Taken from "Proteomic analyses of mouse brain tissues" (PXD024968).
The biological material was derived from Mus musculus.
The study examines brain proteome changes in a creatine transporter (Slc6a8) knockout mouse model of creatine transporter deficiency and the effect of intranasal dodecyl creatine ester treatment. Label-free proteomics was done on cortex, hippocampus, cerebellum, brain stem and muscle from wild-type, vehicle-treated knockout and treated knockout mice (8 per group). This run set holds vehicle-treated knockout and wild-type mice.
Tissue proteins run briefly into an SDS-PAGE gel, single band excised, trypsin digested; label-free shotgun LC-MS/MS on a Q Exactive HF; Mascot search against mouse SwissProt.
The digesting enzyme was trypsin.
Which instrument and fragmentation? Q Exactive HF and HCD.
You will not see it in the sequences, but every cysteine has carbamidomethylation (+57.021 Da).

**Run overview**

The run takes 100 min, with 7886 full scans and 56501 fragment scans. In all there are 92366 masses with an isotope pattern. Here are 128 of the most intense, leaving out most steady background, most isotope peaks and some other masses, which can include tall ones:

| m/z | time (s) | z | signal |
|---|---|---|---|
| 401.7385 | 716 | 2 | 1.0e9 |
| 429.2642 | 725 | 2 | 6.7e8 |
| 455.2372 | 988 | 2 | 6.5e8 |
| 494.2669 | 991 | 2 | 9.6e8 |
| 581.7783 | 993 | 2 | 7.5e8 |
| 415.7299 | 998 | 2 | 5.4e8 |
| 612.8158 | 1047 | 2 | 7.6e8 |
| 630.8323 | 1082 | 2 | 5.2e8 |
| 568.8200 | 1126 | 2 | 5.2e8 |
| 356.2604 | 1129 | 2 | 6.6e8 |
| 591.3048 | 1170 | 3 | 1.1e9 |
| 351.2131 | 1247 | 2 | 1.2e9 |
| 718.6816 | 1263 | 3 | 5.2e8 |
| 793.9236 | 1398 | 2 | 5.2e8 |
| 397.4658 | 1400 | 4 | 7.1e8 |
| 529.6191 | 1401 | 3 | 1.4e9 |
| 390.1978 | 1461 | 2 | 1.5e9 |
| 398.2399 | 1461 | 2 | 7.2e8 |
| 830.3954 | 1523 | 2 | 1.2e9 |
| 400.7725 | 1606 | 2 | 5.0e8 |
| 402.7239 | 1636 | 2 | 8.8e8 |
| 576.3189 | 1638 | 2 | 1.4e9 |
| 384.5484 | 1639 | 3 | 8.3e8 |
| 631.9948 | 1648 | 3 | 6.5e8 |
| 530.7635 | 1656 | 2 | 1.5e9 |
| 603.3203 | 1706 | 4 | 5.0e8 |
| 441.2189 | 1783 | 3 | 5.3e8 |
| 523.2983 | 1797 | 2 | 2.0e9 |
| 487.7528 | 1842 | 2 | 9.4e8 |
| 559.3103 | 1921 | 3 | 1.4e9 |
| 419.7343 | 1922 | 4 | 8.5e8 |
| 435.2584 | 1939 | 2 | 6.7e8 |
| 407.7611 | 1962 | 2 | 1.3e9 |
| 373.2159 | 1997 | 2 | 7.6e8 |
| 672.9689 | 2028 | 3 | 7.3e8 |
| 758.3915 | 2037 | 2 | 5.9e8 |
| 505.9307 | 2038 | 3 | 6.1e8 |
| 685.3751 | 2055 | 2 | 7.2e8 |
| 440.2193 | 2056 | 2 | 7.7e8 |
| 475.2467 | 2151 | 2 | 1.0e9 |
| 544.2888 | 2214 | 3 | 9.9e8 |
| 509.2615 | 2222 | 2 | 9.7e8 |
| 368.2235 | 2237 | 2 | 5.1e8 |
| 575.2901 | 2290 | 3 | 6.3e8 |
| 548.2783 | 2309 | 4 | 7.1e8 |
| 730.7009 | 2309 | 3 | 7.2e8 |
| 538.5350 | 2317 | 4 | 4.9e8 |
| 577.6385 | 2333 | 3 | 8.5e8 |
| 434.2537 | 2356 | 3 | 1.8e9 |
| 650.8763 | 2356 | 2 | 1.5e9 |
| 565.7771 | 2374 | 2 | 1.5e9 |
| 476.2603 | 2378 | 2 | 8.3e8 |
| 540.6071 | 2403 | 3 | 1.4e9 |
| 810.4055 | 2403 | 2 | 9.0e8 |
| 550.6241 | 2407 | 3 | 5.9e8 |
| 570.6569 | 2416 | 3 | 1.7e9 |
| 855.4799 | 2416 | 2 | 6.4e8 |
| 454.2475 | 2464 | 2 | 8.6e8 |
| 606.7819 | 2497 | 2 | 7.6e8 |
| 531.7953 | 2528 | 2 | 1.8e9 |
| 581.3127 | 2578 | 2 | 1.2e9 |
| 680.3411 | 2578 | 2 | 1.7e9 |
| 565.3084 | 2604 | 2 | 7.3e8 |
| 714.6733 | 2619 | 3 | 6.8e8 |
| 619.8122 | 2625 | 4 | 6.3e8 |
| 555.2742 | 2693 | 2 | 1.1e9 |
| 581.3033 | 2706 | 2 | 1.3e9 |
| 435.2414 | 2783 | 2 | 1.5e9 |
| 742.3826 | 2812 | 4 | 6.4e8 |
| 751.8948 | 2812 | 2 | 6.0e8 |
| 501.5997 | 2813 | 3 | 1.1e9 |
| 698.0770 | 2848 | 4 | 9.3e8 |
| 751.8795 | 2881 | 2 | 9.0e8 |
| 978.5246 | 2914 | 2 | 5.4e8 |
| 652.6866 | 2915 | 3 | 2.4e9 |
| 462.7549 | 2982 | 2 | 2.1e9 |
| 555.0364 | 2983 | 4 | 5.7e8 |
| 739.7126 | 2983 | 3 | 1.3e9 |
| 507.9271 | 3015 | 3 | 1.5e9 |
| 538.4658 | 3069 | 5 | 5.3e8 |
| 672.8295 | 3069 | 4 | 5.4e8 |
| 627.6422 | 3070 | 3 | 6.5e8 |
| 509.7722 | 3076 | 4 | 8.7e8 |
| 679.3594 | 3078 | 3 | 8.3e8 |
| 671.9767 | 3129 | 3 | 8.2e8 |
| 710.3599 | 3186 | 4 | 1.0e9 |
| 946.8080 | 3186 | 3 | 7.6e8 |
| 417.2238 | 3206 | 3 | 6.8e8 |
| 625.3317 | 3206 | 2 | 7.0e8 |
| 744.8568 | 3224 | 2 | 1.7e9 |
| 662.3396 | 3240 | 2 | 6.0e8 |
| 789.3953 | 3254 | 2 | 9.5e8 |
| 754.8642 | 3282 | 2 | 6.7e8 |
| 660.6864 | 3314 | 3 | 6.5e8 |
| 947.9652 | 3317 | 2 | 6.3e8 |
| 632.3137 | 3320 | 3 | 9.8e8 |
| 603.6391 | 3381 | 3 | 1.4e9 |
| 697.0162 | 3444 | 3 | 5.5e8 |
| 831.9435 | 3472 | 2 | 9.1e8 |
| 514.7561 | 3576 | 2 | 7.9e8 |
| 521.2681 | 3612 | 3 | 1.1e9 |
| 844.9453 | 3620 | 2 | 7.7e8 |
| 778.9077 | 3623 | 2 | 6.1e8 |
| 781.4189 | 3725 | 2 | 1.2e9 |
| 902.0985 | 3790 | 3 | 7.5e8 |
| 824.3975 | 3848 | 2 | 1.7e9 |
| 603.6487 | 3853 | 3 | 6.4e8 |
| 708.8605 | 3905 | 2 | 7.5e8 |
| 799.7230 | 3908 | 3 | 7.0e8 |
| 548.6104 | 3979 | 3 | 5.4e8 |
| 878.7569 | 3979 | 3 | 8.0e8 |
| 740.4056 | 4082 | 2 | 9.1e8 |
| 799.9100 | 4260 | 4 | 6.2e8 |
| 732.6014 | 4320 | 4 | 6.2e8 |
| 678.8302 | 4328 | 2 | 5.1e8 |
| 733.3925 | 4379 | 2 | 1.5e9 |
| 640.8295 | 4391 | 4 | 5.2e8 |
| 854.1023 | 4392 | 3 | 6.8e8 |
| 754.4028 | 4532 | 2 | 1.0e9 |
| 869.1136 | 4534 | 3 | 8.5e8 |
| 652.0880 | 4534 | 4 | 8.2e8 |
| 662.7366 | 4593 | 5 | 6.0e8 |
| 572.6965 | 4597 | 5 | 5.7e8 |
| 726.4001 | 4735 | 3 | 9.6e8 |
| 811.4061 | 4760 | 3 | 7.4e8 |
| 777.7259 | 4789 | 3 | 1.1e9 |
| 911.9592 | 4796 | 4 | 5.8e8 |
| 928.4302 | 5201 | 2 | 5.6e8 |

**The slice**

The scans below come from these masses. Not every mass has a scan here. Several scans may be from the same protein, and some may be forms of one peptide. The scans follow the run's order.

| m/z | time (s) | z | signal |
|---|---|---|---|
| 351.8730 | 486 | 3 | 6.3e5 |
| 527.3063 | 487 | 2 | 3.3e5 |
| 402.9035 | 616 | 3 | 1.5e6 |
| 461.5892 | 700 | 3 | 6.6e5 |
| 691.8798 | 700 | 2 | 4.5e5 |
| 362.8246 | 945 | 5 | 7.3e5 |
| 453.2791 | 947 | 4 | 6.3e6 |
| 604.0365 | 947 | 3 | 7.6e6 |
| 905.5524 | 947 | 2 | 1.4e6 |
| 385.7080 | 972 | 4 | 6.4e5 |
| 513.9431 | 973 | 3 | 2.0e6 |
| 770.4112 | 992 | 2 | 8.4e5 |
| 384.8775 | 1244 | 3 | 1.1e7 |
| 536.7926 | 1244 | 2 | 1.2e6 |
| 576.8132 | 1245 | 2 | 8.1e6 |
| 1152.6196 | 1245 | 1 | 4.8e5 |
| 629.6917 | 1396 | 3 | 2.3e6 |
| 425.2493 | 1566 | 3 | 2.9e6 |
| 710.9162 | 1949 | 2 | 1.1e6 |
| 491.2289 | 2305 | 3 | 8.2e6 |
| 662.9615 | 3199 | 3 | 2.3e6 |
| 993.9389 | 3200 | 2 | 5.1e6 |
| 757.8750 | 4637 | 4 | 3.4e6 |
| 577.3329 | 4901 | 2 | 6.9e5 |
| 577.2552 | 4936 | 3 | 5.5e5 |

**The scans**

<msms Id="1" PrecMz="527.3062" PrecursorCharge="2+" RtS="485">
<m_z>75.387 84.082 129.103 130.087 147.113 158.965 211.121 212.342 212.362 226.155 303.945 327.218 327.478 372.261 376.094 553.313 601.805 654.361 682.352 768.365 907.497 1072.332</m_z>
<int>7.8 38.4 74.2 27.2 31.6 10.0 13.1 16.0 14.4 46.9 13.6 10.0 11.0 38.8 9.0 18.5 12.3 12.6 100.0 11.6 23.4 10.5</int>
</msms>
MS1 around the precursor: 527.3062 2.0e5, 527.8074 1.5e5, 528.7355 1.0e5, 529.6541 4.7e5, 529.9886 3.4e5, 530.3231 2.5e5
Matched peaks:
ion	m/z
y(1)	147.113
y(3)	372.261
b(3)	327.218
b(5)	553.313
b(6)	682.352
b(8)	907.497
y(1)-H2O	129.103
y(1)-NH3	130.087
b(2)-NH3	211.121
a(6)	654.361
internal-PK	226.155
immonium K-NH3	84.082
Best hit: ARVPEEPKK - high, 98%
Source protein: Titin (Ttn, A2ASS6)

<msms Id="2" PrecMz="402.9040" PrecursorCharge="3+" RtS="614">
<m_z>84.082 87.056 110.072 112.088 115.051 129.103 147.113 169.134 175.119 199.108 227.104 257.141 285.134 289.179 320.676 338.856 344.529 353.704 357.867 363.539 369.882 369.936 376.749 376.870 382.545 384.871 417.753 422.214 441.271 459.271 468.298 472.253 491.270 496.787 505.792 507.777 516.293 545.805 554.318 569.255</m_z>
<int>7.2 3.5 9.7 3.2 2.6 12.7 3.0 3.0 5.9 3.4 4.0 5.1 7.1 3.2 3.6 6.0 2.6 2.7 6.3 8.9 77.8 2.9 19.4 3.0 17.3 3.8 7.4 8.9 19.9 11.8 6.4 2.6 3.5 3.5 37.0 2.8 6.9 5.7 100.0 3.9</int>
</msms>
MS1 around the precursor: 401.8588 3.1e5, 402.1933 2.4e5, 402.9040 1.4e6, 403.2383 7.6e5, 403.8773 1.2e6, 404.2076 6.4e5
Matched peaks:
ion	m/z
y(1)	175.119
y(4)	468.298
y(6)++	376.749
y(7)++	441.271
y(8)++	505.792
y(9)++	554.318
y(9)+++	369.882
y(8)-H2O++	496.787
y(9)-NH3++	545.805
a(2)	169.134
internal-PE-CO	199.108
internal-PE	227.104
immonium K-NH3	84.082
immonium R-NH3	112.088
Best hit: VPEEKRPVPR - high, 99%
Source protein: Titin (Ttn, A2ASS6)

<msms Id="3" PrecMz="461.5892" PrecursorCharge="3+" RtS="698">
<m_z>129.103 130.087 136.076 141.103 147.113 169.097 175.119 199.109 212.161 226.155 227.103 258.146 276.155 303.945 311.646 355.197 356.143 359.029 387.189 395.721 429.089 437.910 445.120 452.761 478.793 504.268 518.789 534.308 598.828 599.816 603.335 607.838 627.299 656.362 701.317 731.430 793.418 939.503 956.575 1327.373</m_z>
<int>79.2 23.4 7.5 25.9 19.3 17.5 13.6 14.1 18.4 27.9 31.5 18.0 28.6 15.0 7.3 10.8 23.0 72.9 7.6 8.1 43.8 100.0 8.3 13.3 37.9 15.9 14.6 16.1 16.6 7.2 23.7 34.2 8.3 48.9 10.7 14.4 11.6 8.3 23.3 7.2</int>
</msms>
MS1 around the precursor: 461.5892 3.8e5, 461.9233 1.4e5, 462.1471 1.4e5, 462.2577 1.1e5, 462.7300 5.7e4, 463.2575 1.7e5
Matched peaks:
ion	m/z
y(1)	147.113
y(2)	276.155
y(4)	504.268
y(5)	603.335
y(6)	731.430
y(8)	956.575
y(8)++	478.793
y(10)++	607.838
y(11)++	656.362
y(11)+++	437.910
b(2)	169.097
y(1)-H2O	129.103
y(1)-NH3	130.087
y(2)-H2O	258.146
y(3)-H2O	387.189
y(9)-H2O++	534.308
y(10)-H2O++	598.828
a(2)	141.103
internal-EPK	355.197
internal-PEE	356.143
Best hit: APEEPKKVVEEK - high, 99%
Source protein: Titin (Ttn, A2ASS6)

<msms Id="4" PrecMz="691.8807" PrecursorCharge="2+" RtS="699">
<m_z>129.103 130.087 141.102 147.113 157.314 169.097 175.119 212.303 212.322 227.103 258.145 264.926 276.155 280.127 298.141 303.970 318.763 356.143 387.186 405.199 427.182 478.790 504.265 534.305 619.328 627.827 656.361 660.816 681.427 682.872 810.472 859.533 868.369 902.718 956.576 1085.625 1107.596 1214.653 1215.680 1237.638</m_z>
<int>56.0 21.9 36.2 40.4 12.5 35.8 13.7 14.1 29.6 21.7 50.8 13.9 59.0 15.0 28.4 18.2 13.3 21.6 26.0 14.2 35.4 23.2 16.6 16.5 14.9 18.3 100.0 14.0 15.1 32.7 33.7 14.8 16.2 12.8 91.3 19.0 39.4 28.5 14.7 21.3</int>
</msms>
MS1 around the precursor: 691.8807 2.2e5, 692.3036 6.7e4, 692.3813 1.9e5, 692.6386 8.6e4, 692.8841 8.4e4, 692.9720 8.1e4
Same neutral mass as scan 3, at another charge and at about the same time. Shared peaks include that scan's b(2), y(1), y(2), y(4), y(8), y(8)++ and y(11)++.
Matched peaks:
ion	m/z
y(1)	147.113
y(2)	276.155
y(3)	405.199
y(4)	504.265
y(7)	859.533
y(8)	956.576
y(8)++	478.790
y(9)	1085.625
y(10)	1214.653
y(11)++	656.361
b(2)	169.097
b(3)	298.141
b(4)	427.182
b(10)	1107.596
y(1)-H2O	129.103
y(1)-NH3	130.087
y(2)-H2O	258.145
y(3)-H2O	387.186
y(9)-H2O++	534.305
b(3)-H2O	280.127
a(2)	141.102
p-H2O++	682.872
internal-PE	227.103
internal-PEE	356.143
internal-PKKVVE	681.427
Best hit: APEEPKKVVEEK - high, 99%
Source protein: Titin (Ttn, A2ASS6)

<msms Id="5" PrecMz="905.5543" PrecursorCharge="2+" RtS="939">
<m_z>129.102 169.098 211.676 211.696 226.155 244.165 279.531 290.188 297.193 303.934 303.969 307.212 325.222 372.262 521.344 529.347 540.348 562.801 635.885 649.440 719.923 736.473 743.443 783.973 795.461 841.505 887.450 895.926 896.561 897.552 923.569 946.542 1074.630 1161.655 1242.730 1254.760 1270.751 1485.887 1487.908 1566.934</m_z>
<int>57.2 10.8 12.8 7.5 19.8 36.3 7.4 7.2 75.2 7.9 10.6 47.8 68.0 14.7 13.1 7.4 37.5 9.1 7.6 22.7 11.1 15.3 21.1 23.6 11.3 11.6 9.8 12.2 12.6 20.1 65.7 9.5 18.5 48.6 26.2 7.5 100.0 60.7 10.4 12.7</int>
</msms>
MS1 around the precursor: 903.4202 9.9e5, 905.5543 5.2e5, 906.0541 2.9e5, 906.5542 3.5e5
Matched peaks:
ion	m/z
y(2)	244.165
y(3)	372.262
y(5)	540.348
y(7)	736.473
y(11)	1161.655
y(14)	1485.887
y(14)++	743.443
y(16)++	841.505
b(2)	226.155
b(3)	325.222
b(5)	521.344
b(6)	649.440
b(10)	1074.630
b(12)	1270.751
b(12)++	635.885
b(14)++	719.923
b(15)	1566.934
b(15)++	783.973
y(1)-H2O	129.102
b(3)-H2O	307.212
internal-PA	169.098
internal-KPA	297.193
Best hit: KPVPVKPAQEPVPAKPK - high, 99%
Source protein: Titin (Ttn, A2ASS6)

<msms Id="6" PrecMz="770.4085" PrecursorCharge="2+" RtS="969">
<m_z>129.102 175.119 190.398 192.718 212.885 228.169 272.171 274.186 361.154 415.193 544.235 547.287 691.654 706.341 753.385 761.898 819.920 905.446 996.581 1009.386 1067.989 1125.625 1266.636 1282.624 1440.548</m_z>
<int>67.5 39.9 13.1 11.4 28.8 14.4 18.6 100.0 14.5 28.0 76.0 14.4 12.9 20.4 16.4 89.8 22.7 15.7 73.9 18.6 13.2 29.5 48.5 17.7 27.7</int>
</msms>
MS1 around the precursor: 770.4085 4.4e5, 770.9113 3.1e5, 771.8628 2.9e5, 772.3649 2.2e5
Matched peaks:
ion	m/z
y(1)	175.119
y(2)	274.186
y(9)	996.581
y(10)	1125.625
b(3)	415.193
b(4)	544.235
b(11)	1266.636
p-NH3++	761.898
internal-KV	228.169
Best hit: REEEPPAKVTEVR - fairly high, 90%
Source protein: Titin (Ttn, A2ASS6)

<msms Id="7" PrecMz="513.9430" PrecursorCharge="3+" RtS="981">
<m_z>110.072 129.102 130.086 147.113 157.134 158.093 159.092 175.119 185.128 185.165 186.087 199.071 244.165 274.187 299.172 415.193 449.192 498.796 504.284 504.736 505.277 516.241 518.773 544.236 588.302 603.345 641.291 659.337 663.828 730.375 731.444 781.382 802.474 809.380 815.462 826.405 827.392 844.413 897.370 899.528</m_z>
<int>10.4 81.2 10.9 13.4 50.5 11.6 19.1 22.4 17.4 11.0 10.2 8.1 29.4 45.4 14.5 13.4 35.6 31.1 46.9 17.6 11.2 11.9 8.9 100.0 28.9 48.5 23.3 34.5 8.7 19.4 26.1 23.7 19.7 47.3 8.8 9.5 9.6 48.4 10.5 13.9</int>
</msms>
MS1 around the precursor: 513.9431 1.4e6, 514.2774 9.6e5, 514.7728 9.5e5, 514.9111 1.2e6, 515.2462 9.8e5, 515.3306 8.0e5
The same neutral mass as scan 6, at another charge and at about the same time. Recurring here: that scan's b(3), b(4), y(1) and y(2).
Matched peaks:
ion	m/z
y(1)	175.119
y(2)	274.187
y(4)	504.284
y(5)	603.345
y(6)	731.444
y(7)	802.474
y(8)	899.528
y(9)++	498.796
b(3)	415.193
b(4)	544.236
b(5)	641.291
b(7)	809.380
b(9)++	518.773
y(1)-NH3	158.093
a(4)	516.241
a(7)	781.382
Best hit: REEEPPAKVTEVR - high, 99%
Source protein: Titin (Ttn, A2ASS6)
Apparently also in the isolation window: AINAAGASEPK, 2+, precursor 514.77. Ions: y(1) 147.113, b(2) 185.128, y(2) 244.165, b(3) 299.172, y(6) 588.302, y(7) 659.337, y(8) 730.375, y(9) 844.413

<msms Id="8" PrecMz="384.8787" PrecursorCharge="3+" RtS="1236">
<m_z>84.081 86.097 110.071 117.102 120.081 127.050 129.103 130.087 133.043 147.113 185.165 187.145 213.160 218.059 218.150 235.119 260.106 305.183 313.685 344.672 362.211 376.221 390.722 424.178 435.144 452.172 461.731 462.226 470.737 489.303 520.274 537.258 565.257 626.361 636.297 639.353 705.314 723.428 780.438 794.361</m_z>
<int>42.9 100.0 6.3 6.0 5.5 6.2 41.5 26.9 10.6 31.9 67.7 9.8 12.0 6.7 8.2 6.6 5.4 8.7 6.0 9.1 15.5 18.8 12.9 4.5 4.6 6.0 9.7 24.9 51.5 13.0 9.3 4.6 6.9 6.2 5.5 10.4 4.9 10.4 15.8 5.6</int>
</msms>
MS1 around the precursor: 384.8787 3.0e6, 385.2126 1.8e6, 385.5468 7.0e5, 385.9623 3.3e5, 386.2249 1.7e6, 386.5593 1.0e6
Matched peaks:
ion	m/z
y(1)	147.113
y(2)	218.150
y(3)	305.183
y(4)	376.221
y(5)	489.303
y(6)	626.361
y(6)++	313.685
y(7)++	362.211
y(8)	780.438
y(8)++	390.722
y(9)++	470.737
y(10)++	520.274
b(2)	213.160
y(1)-H2O	129.103
y(1)-NH3	130.087
y(9)-H2O++	461.731
y(9)-NH3++	462.226
a(2)	185.165
internal-CG	218.059
internal-PH	235.119
internal-VC	260.106
internal-CGPH	452.172
immonium K-NH3	84.081
immonium L/I	86.097
immonium H	110.071
immonium C(cam)	133.043
Best hit: LVCGPHIASAK - high, 99%
Source protein: Titin (Ttn, A2ASS6)

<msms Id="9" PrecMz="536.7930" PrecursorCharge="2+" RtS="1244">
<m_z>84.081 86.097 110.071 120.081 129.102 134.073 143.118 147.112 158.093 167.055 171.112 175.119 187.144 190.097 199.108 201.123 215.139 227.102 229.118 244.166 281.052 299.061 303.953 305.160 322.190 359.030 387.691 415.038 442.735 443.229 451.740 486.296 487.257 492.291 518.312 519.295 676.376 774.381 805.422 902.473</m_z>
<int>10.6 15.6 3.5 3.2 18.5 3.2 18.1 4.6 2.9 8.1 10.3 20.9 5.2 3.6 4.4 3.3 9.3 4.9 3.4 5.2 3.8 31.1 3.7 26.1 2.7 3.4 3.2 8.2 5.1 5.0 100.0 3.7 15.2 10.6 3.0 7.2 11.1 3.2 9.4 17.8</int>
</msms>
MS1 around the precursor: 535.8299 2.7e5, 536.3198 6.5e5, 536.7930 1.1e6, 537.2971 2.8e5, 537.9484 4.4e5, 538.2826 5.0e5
Matched peaks:
ion	m/z
y(1)	147.112
y(2)	244.166
y(5)	676.376
y(6)	805.422
y(7)	902.473
y(7)++	451.740
y(8)++	487.257
b(2)	171.112
y(1)-H2O	129.102
y(7)-H2O++	442.735
y(7)-NH3++	443.229
a(2)	143.118
internal-PE-CO	199.108
internal-PE	227.102
immonium K-NH3	84.081
immonium F	120.081
Best hit: VAPEERFPK - high, 99%
Source protein: Titin (Ttn, A2ASS6)

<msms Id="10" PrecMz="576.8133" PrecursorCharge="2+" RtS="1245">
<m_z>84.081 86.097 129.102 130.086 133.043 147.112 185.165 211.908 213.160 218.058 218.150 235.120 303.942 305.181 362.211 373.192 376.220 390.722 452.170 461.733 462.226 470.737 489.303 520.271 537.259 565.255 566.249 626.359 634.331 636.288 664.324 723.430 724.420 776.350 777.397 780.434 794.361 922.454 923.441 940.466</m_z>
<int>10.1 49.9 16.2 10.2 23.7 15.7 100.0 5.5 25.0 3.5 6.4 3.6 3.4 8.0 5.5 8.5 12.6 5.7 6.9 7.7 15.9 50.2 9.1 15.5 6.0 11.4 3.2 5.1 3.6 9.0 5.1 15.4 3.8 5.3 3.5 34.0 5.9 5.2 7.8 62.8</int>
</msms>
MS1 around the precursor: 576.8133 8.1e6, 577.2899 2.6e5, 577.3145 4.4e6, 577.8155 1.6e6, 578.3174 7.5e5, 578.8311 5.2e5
The same neutral mass as scan 8, in a different charge state and at about the same time. The peaks in common include that scan's y(4), y(5), y(6), y(7)++, y(8), y(8)++, y(9)++ and y(10)++.
Matched peaks:
ion	m/z
y(1)	147.112
y(2)	218.150
y(3)	305.181
y(4)	376.220
y(5)	489.303
y(6)	626.359
y(7)++	362.211
y(8)	780.434
y(8)++	390.722
y(9)	940.466
y(9)++	470.737
y(10)++	520.271
b(2)	213.160
b(3)	373.192
b(6)	664.324
y(1)-H2O	129.102
y(1)-NH3	130.086
y(9)-H2O	922.454
y(9)-NH3	923.441
y(9)-H2O++	461.733
y(9)-NH3++	462.226
a(2)	185.165
internal-CG	218.058
internal-PH	235.120
internal-CGPH	452.170
immonium K-NH3	84.081
immonium L/I	86.097
immonium C(cam)	133.043
Best hit: LVCGPHIASAK - high, 99%
Source protein: Titin (Ttn, A2ASS6)

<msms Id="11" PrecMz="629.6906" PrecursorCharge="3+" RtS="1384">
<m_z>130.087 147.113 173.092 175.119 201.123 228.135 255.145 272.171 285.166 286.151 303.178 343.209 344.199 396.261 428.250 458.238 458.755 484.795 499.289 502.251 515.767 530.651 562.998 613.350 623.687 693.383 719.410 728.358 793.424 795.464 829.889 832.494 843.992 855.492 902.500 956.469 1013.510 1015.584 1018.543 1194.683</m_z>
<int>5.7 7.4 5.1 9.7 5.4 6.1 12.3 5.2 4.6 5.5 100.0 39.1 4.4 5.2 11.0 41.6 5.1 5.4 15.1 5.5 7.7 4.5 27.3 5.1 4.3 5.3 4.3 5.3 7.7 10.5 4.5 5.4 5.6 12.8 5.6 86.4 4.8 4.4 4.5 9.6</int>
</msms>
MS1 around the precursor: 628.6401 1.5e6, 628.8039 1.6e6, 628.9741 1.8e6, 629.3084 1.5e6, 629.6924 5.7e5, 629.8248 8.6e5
Matched peaks:
ion	m/z
y(1)	147.113
y(4)	502.251
y(7)	855.492
y(7)++	428.250
y(8)++	484.795
y(10)	1194.683
y(14)++	795.464
y(15)++	843.992
y(15)+++	562.998
y(1)-NH3	130.087
a(2)	173.092
p-H2O+++	623.687
Best hit: EAPPAKVPEIPKKPEEK - fairly high, 90%
Source protein: Titin (Ttn, A2ASS6)

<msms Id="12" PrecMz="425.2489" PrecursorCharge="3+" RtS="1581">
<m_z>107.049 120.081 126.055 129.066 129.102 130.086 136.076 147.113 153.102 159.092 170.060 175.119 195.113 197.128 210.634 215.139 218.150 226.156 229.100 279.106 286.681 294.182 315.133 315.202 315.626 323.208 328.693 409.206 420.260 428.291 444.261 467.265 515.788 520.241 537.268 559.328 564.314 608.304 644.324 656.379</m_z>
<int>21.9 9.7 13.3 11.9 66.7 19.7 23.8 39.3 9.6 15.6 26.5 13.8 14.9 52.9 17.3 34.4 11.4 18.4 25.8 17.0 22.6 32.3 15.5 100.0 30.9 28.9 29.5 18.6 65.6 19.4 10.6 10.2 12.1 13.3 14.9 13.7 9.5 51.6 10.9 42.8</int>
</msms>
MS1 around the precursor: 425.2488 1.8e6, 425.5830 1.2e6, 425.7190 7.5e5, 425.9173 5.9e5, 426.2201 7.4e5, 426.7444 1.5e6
Matched peaks:
ion	m/z
y(1)	147.113
y(2)	218.150
y(3)	315.202
y(4)	428.291
y(5)	559.328
y(6)	656.379
y(6)++	328.693
b(2)	226.156
b(3)	323.208
b(4)	420.260
b(4)++	210.634
b(11)++	564.314
y(1)-H2O	129.102
y(1)-NH3	130.086
y(9)-H2O++	467.265
y(10)-H2O++	515.788
b(3)-H2O++	153.102
internal-PP	195.113
internal-PM	229.100
Best hit: KPPPPTPMIPAK - high, 99%
Source protein: Titin (Ttn, A2ASS6)

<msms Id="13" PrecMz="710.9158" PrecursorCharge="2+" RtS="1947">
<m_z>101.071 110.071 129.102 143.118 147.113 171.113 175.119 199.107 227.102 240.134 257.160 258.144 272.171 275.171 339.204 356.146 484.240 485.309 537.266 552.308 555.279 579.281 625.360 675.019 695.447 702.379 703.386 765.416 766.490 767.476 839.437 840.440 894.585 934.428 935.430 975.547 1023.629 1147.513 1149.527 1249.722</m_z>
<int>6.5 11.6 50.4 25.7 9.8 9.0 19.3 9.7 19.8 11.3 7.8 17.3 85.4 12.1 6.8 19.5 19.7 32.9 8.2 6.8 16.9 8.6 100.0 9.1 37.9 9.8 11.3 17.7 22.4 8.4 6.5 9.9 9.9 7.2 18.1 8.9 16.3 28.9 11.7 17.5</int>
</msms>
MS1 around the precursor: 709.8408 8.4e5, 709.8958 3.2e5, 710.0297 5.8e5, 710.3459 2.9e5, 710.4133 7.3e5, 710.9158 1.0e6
Matched peaks:
ion	m/z
y(1)	147.113
y(2)	275.171
y(4)	485.309
y(6)	695.447
y(7)	766.490
y(8)	894.585
y(9)	1023.629
y(11)	1249.722
y(11)++	625.360
b(2)	171.113
y(1)-H2O	129.102
y(2)-H2O	257.160
y(2)-NH3	258.144
a(2)	143.118
internal-PE-CO	199.107
internal-PE	227.102
internal-PIQ	339.204
internal-PEE	356.146
internal-PEEK	484.240
internal-PEEKA	555.279
immonium Q	101.071
Best hit: AVPEEKAPLPIQK as its M+1 isotope - high, 99%
Source protein: Titin (Ttn, A2ASS6)

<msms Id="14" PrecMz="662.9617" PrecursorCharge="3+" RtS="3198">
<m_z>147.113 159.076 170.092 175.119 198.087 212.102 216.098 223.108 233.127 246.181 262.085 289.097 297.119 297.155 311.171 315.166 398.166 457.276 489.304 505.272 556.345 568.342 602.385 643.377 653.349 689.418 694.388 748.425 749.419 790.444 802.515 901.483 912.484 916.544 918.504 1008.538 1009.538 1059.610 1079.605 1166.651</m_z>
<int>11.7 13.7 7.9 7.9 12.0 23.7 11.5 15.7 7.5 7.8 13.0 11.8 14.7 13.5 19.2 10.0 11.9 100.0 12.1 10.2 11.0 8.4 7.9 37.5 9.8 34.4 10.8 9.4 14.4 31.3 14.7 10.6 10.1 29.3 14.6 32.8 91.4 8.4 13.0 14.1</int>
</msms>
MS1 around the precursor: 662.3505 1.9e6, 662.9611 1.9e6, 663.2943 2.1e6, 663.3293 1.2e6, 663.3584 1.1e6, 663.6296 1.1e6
Matched peaks:
ion	m/z
y(1)	147.113
y(2)	246.181
y(4)	457.276
y(5)	556.345
y(6)	643.377
y(7)	790.444
y(8)	918.504
y(8)-NH3	901.483
b(3)-H2O	297.119
b(4)-H2O	398.166
a(2)	159.076
internal-VPN	311.171
Best hit: EGQTCTMTCQFSVPNVK - fairly high, 90%
Source protein: Titin (Ttn, A2ASS6)
Apparently also in the isolation window: SASYNLSLTLQK, 2+, precursor 662.86. Ions: y(4) 489.304, y(5) 602.385, y(6) 689.418, y(8) 916.544, y(9) 1079.605

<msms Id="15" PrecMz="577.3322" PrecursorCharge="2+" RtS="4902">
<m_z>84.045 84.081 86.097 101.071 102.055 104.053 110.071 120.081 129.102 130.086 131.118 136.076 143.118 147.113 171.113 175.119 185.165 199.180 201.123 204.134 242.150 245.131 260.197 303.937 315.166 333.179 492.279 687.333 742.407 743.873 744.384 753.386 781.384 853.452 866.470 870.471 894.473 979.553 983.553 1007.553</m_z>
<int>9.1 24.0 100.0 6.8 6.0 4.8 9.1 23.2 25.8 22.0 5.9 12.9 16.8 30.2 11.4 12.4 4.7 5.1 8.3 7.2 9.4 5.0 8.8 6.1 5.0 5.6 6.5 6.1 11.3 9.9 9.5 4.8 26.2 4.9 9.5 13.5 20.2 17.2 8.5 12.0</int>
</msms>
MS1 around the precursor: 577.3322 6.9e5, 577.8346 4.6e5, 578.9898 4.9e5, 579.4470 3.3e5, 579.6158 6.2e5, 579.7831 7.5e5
Matched peaks:
ion	m/z
y(1)	147.113
y(2)	260.197
y(6)	742.407
y(7)	870.471
y(8)	983.553
y(8)++	492.279
b(2)	171.113
b(7)	781.384
b(8)	894.473
b(9)	1007.553
y(1)-H2O	129.102
y(1)-NH3	130.086
a(2)	143.118
a(7)	753.386
a(8)	866.470
a(9)	979.553
internal-LQ	242.150
immonium Q-NH3	84.045
immonium K-NH3	84.081
immonium L/I	86.097
immonium Q	101.071
immonium F	120.081
Best hit: GLLQAFELLK + a sodium ion in place of a proton (+21.982 Da) (site open) - fairly high, 90%
Source protein: Titin (Ttn, A2ASS6)

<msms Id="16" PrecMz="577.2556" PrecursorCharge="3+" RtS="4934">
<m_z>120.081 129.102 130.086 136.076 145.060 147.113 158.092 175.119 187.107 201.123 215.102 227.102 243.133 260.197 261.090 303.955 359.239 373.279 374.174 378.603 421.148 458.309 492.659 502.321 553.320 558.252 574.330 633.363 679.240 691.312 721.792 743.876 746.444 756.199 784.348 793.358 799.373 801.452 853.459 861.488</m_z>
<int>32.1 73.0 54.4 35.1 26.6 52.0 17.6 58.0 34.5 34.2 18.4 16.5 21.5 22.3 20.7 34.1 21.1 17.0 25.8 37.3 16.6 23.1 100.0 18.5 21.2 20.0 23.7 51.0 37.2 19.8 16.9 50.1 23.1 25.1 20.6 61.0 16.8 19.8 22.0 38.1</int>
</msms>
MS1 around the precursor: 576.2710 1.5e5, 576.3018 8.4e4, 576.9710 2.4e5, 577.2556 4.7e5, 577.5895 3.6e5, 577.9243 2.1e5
Matched peaks:
ion	m/z
y(1)	147.113
y(2)	260.197
y(3)	373.279
y(4)	502.321
y(5)	633.363
y(6)	746.444
y(7)	861.488
y(13)++	793.358
b(2)	145.060
b(7)	756.199
y(1)-H2O	129.102
y(1)-NH3	130.086
y(11)-H2O++	691.312
y(13)-H2O++	784.348
internal-IME	374.174
Best hit: GSGEEEEIDIMELLK with a calcium ion in place of two protons (+37.947 Da); the site is not settled - fairly high, 90%
Source protein: Titin (Ttn, A2ASS6)

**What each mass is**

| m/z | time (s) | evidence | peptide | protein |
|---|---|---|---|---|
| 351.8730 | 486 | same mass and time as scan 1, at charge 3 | ARVPEEPKK | Ttn |
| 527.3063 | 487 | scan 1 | ARVPEEPKK | Ttn |
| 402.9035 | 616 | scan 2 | VPEEKRPVPR | Ttn |
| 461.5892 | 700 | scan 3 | APEEPKKVVEEK | Ttn |
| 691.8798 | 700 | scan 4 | APEEPKKVVEEK | Ttn |
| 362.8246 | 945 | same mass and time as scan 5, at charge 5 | KPVPVKPAQEPVPAKPK | Ttn |
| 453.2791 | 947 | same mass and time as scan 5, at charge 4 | KPVPVKPAQEPVPAKPK | Ttn |
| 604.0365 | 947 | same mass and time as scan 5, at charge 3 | KPVPVKPAQEPVPAKPK | Ttn |
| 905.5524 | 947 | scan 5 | KPVPVKPAQEPVPAKPK | Ttn |
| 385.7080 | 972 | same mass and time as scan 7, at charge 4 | REEEPPAKVTEVR | Ttn |
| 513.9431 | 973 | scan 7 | REEEPPAKVTEVR | Ttn |
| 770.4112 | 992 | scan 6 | REEEPPAKVTEVR | Ttn |
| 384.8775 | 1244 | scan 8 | LVCGPHIASAK | Ttn |
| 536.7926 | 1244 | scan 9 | VAPEERFPK | Ttn |
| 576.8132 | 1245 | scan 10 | LVCGPHIASAK | Ttn |
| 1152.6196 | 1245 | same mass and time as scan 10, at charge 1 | LVCGPHIASAK | Ttn |
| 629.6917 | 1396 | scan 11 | EAPPAKVPEIPKKPEEK | Ttn |
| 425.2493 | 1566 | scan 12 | KPPPPTPMIPAK | Ttn |
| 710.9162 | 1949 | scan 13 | AVPEEKAPLPIQK as its M+1 isotope | Ttn |
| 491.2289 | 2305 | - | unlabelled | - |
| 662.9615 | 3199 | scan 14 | EGQTCTMTCQFSVPNVK | Ttn |
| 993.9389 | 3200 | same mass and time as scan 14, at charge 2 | EGQTCTMTCQFSVPNVK | Ttn |
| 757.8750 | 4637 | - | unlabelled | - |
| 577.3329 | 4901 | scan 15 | GLLQAFELLK plus a sodium ion in place of a proton (+21.982 Da), site not determined | Ttn |
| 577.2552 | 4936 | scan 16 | GSGEEEEIDIMELLK with a calcium ion in place of two protons (+37.947 Da) (unlocalised) | Ttn |

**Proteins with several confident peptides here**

- Scans 1, 2, 3, 4, 5, 6, 7, 8, 9, 10, 11, 12, 13, 14, 15 and 16: 13 peptides of Titin (Ttn, A2ASS6). These scans cover residues 9458-9472, 9493-9502, 9617-9627, 9646-9662, 9900-9911, 10294-10303, 10535-10552, 10557-10569, 10665-10681, 10691-10703, 10712-10723 and 10876-10892 of its 35213 residues.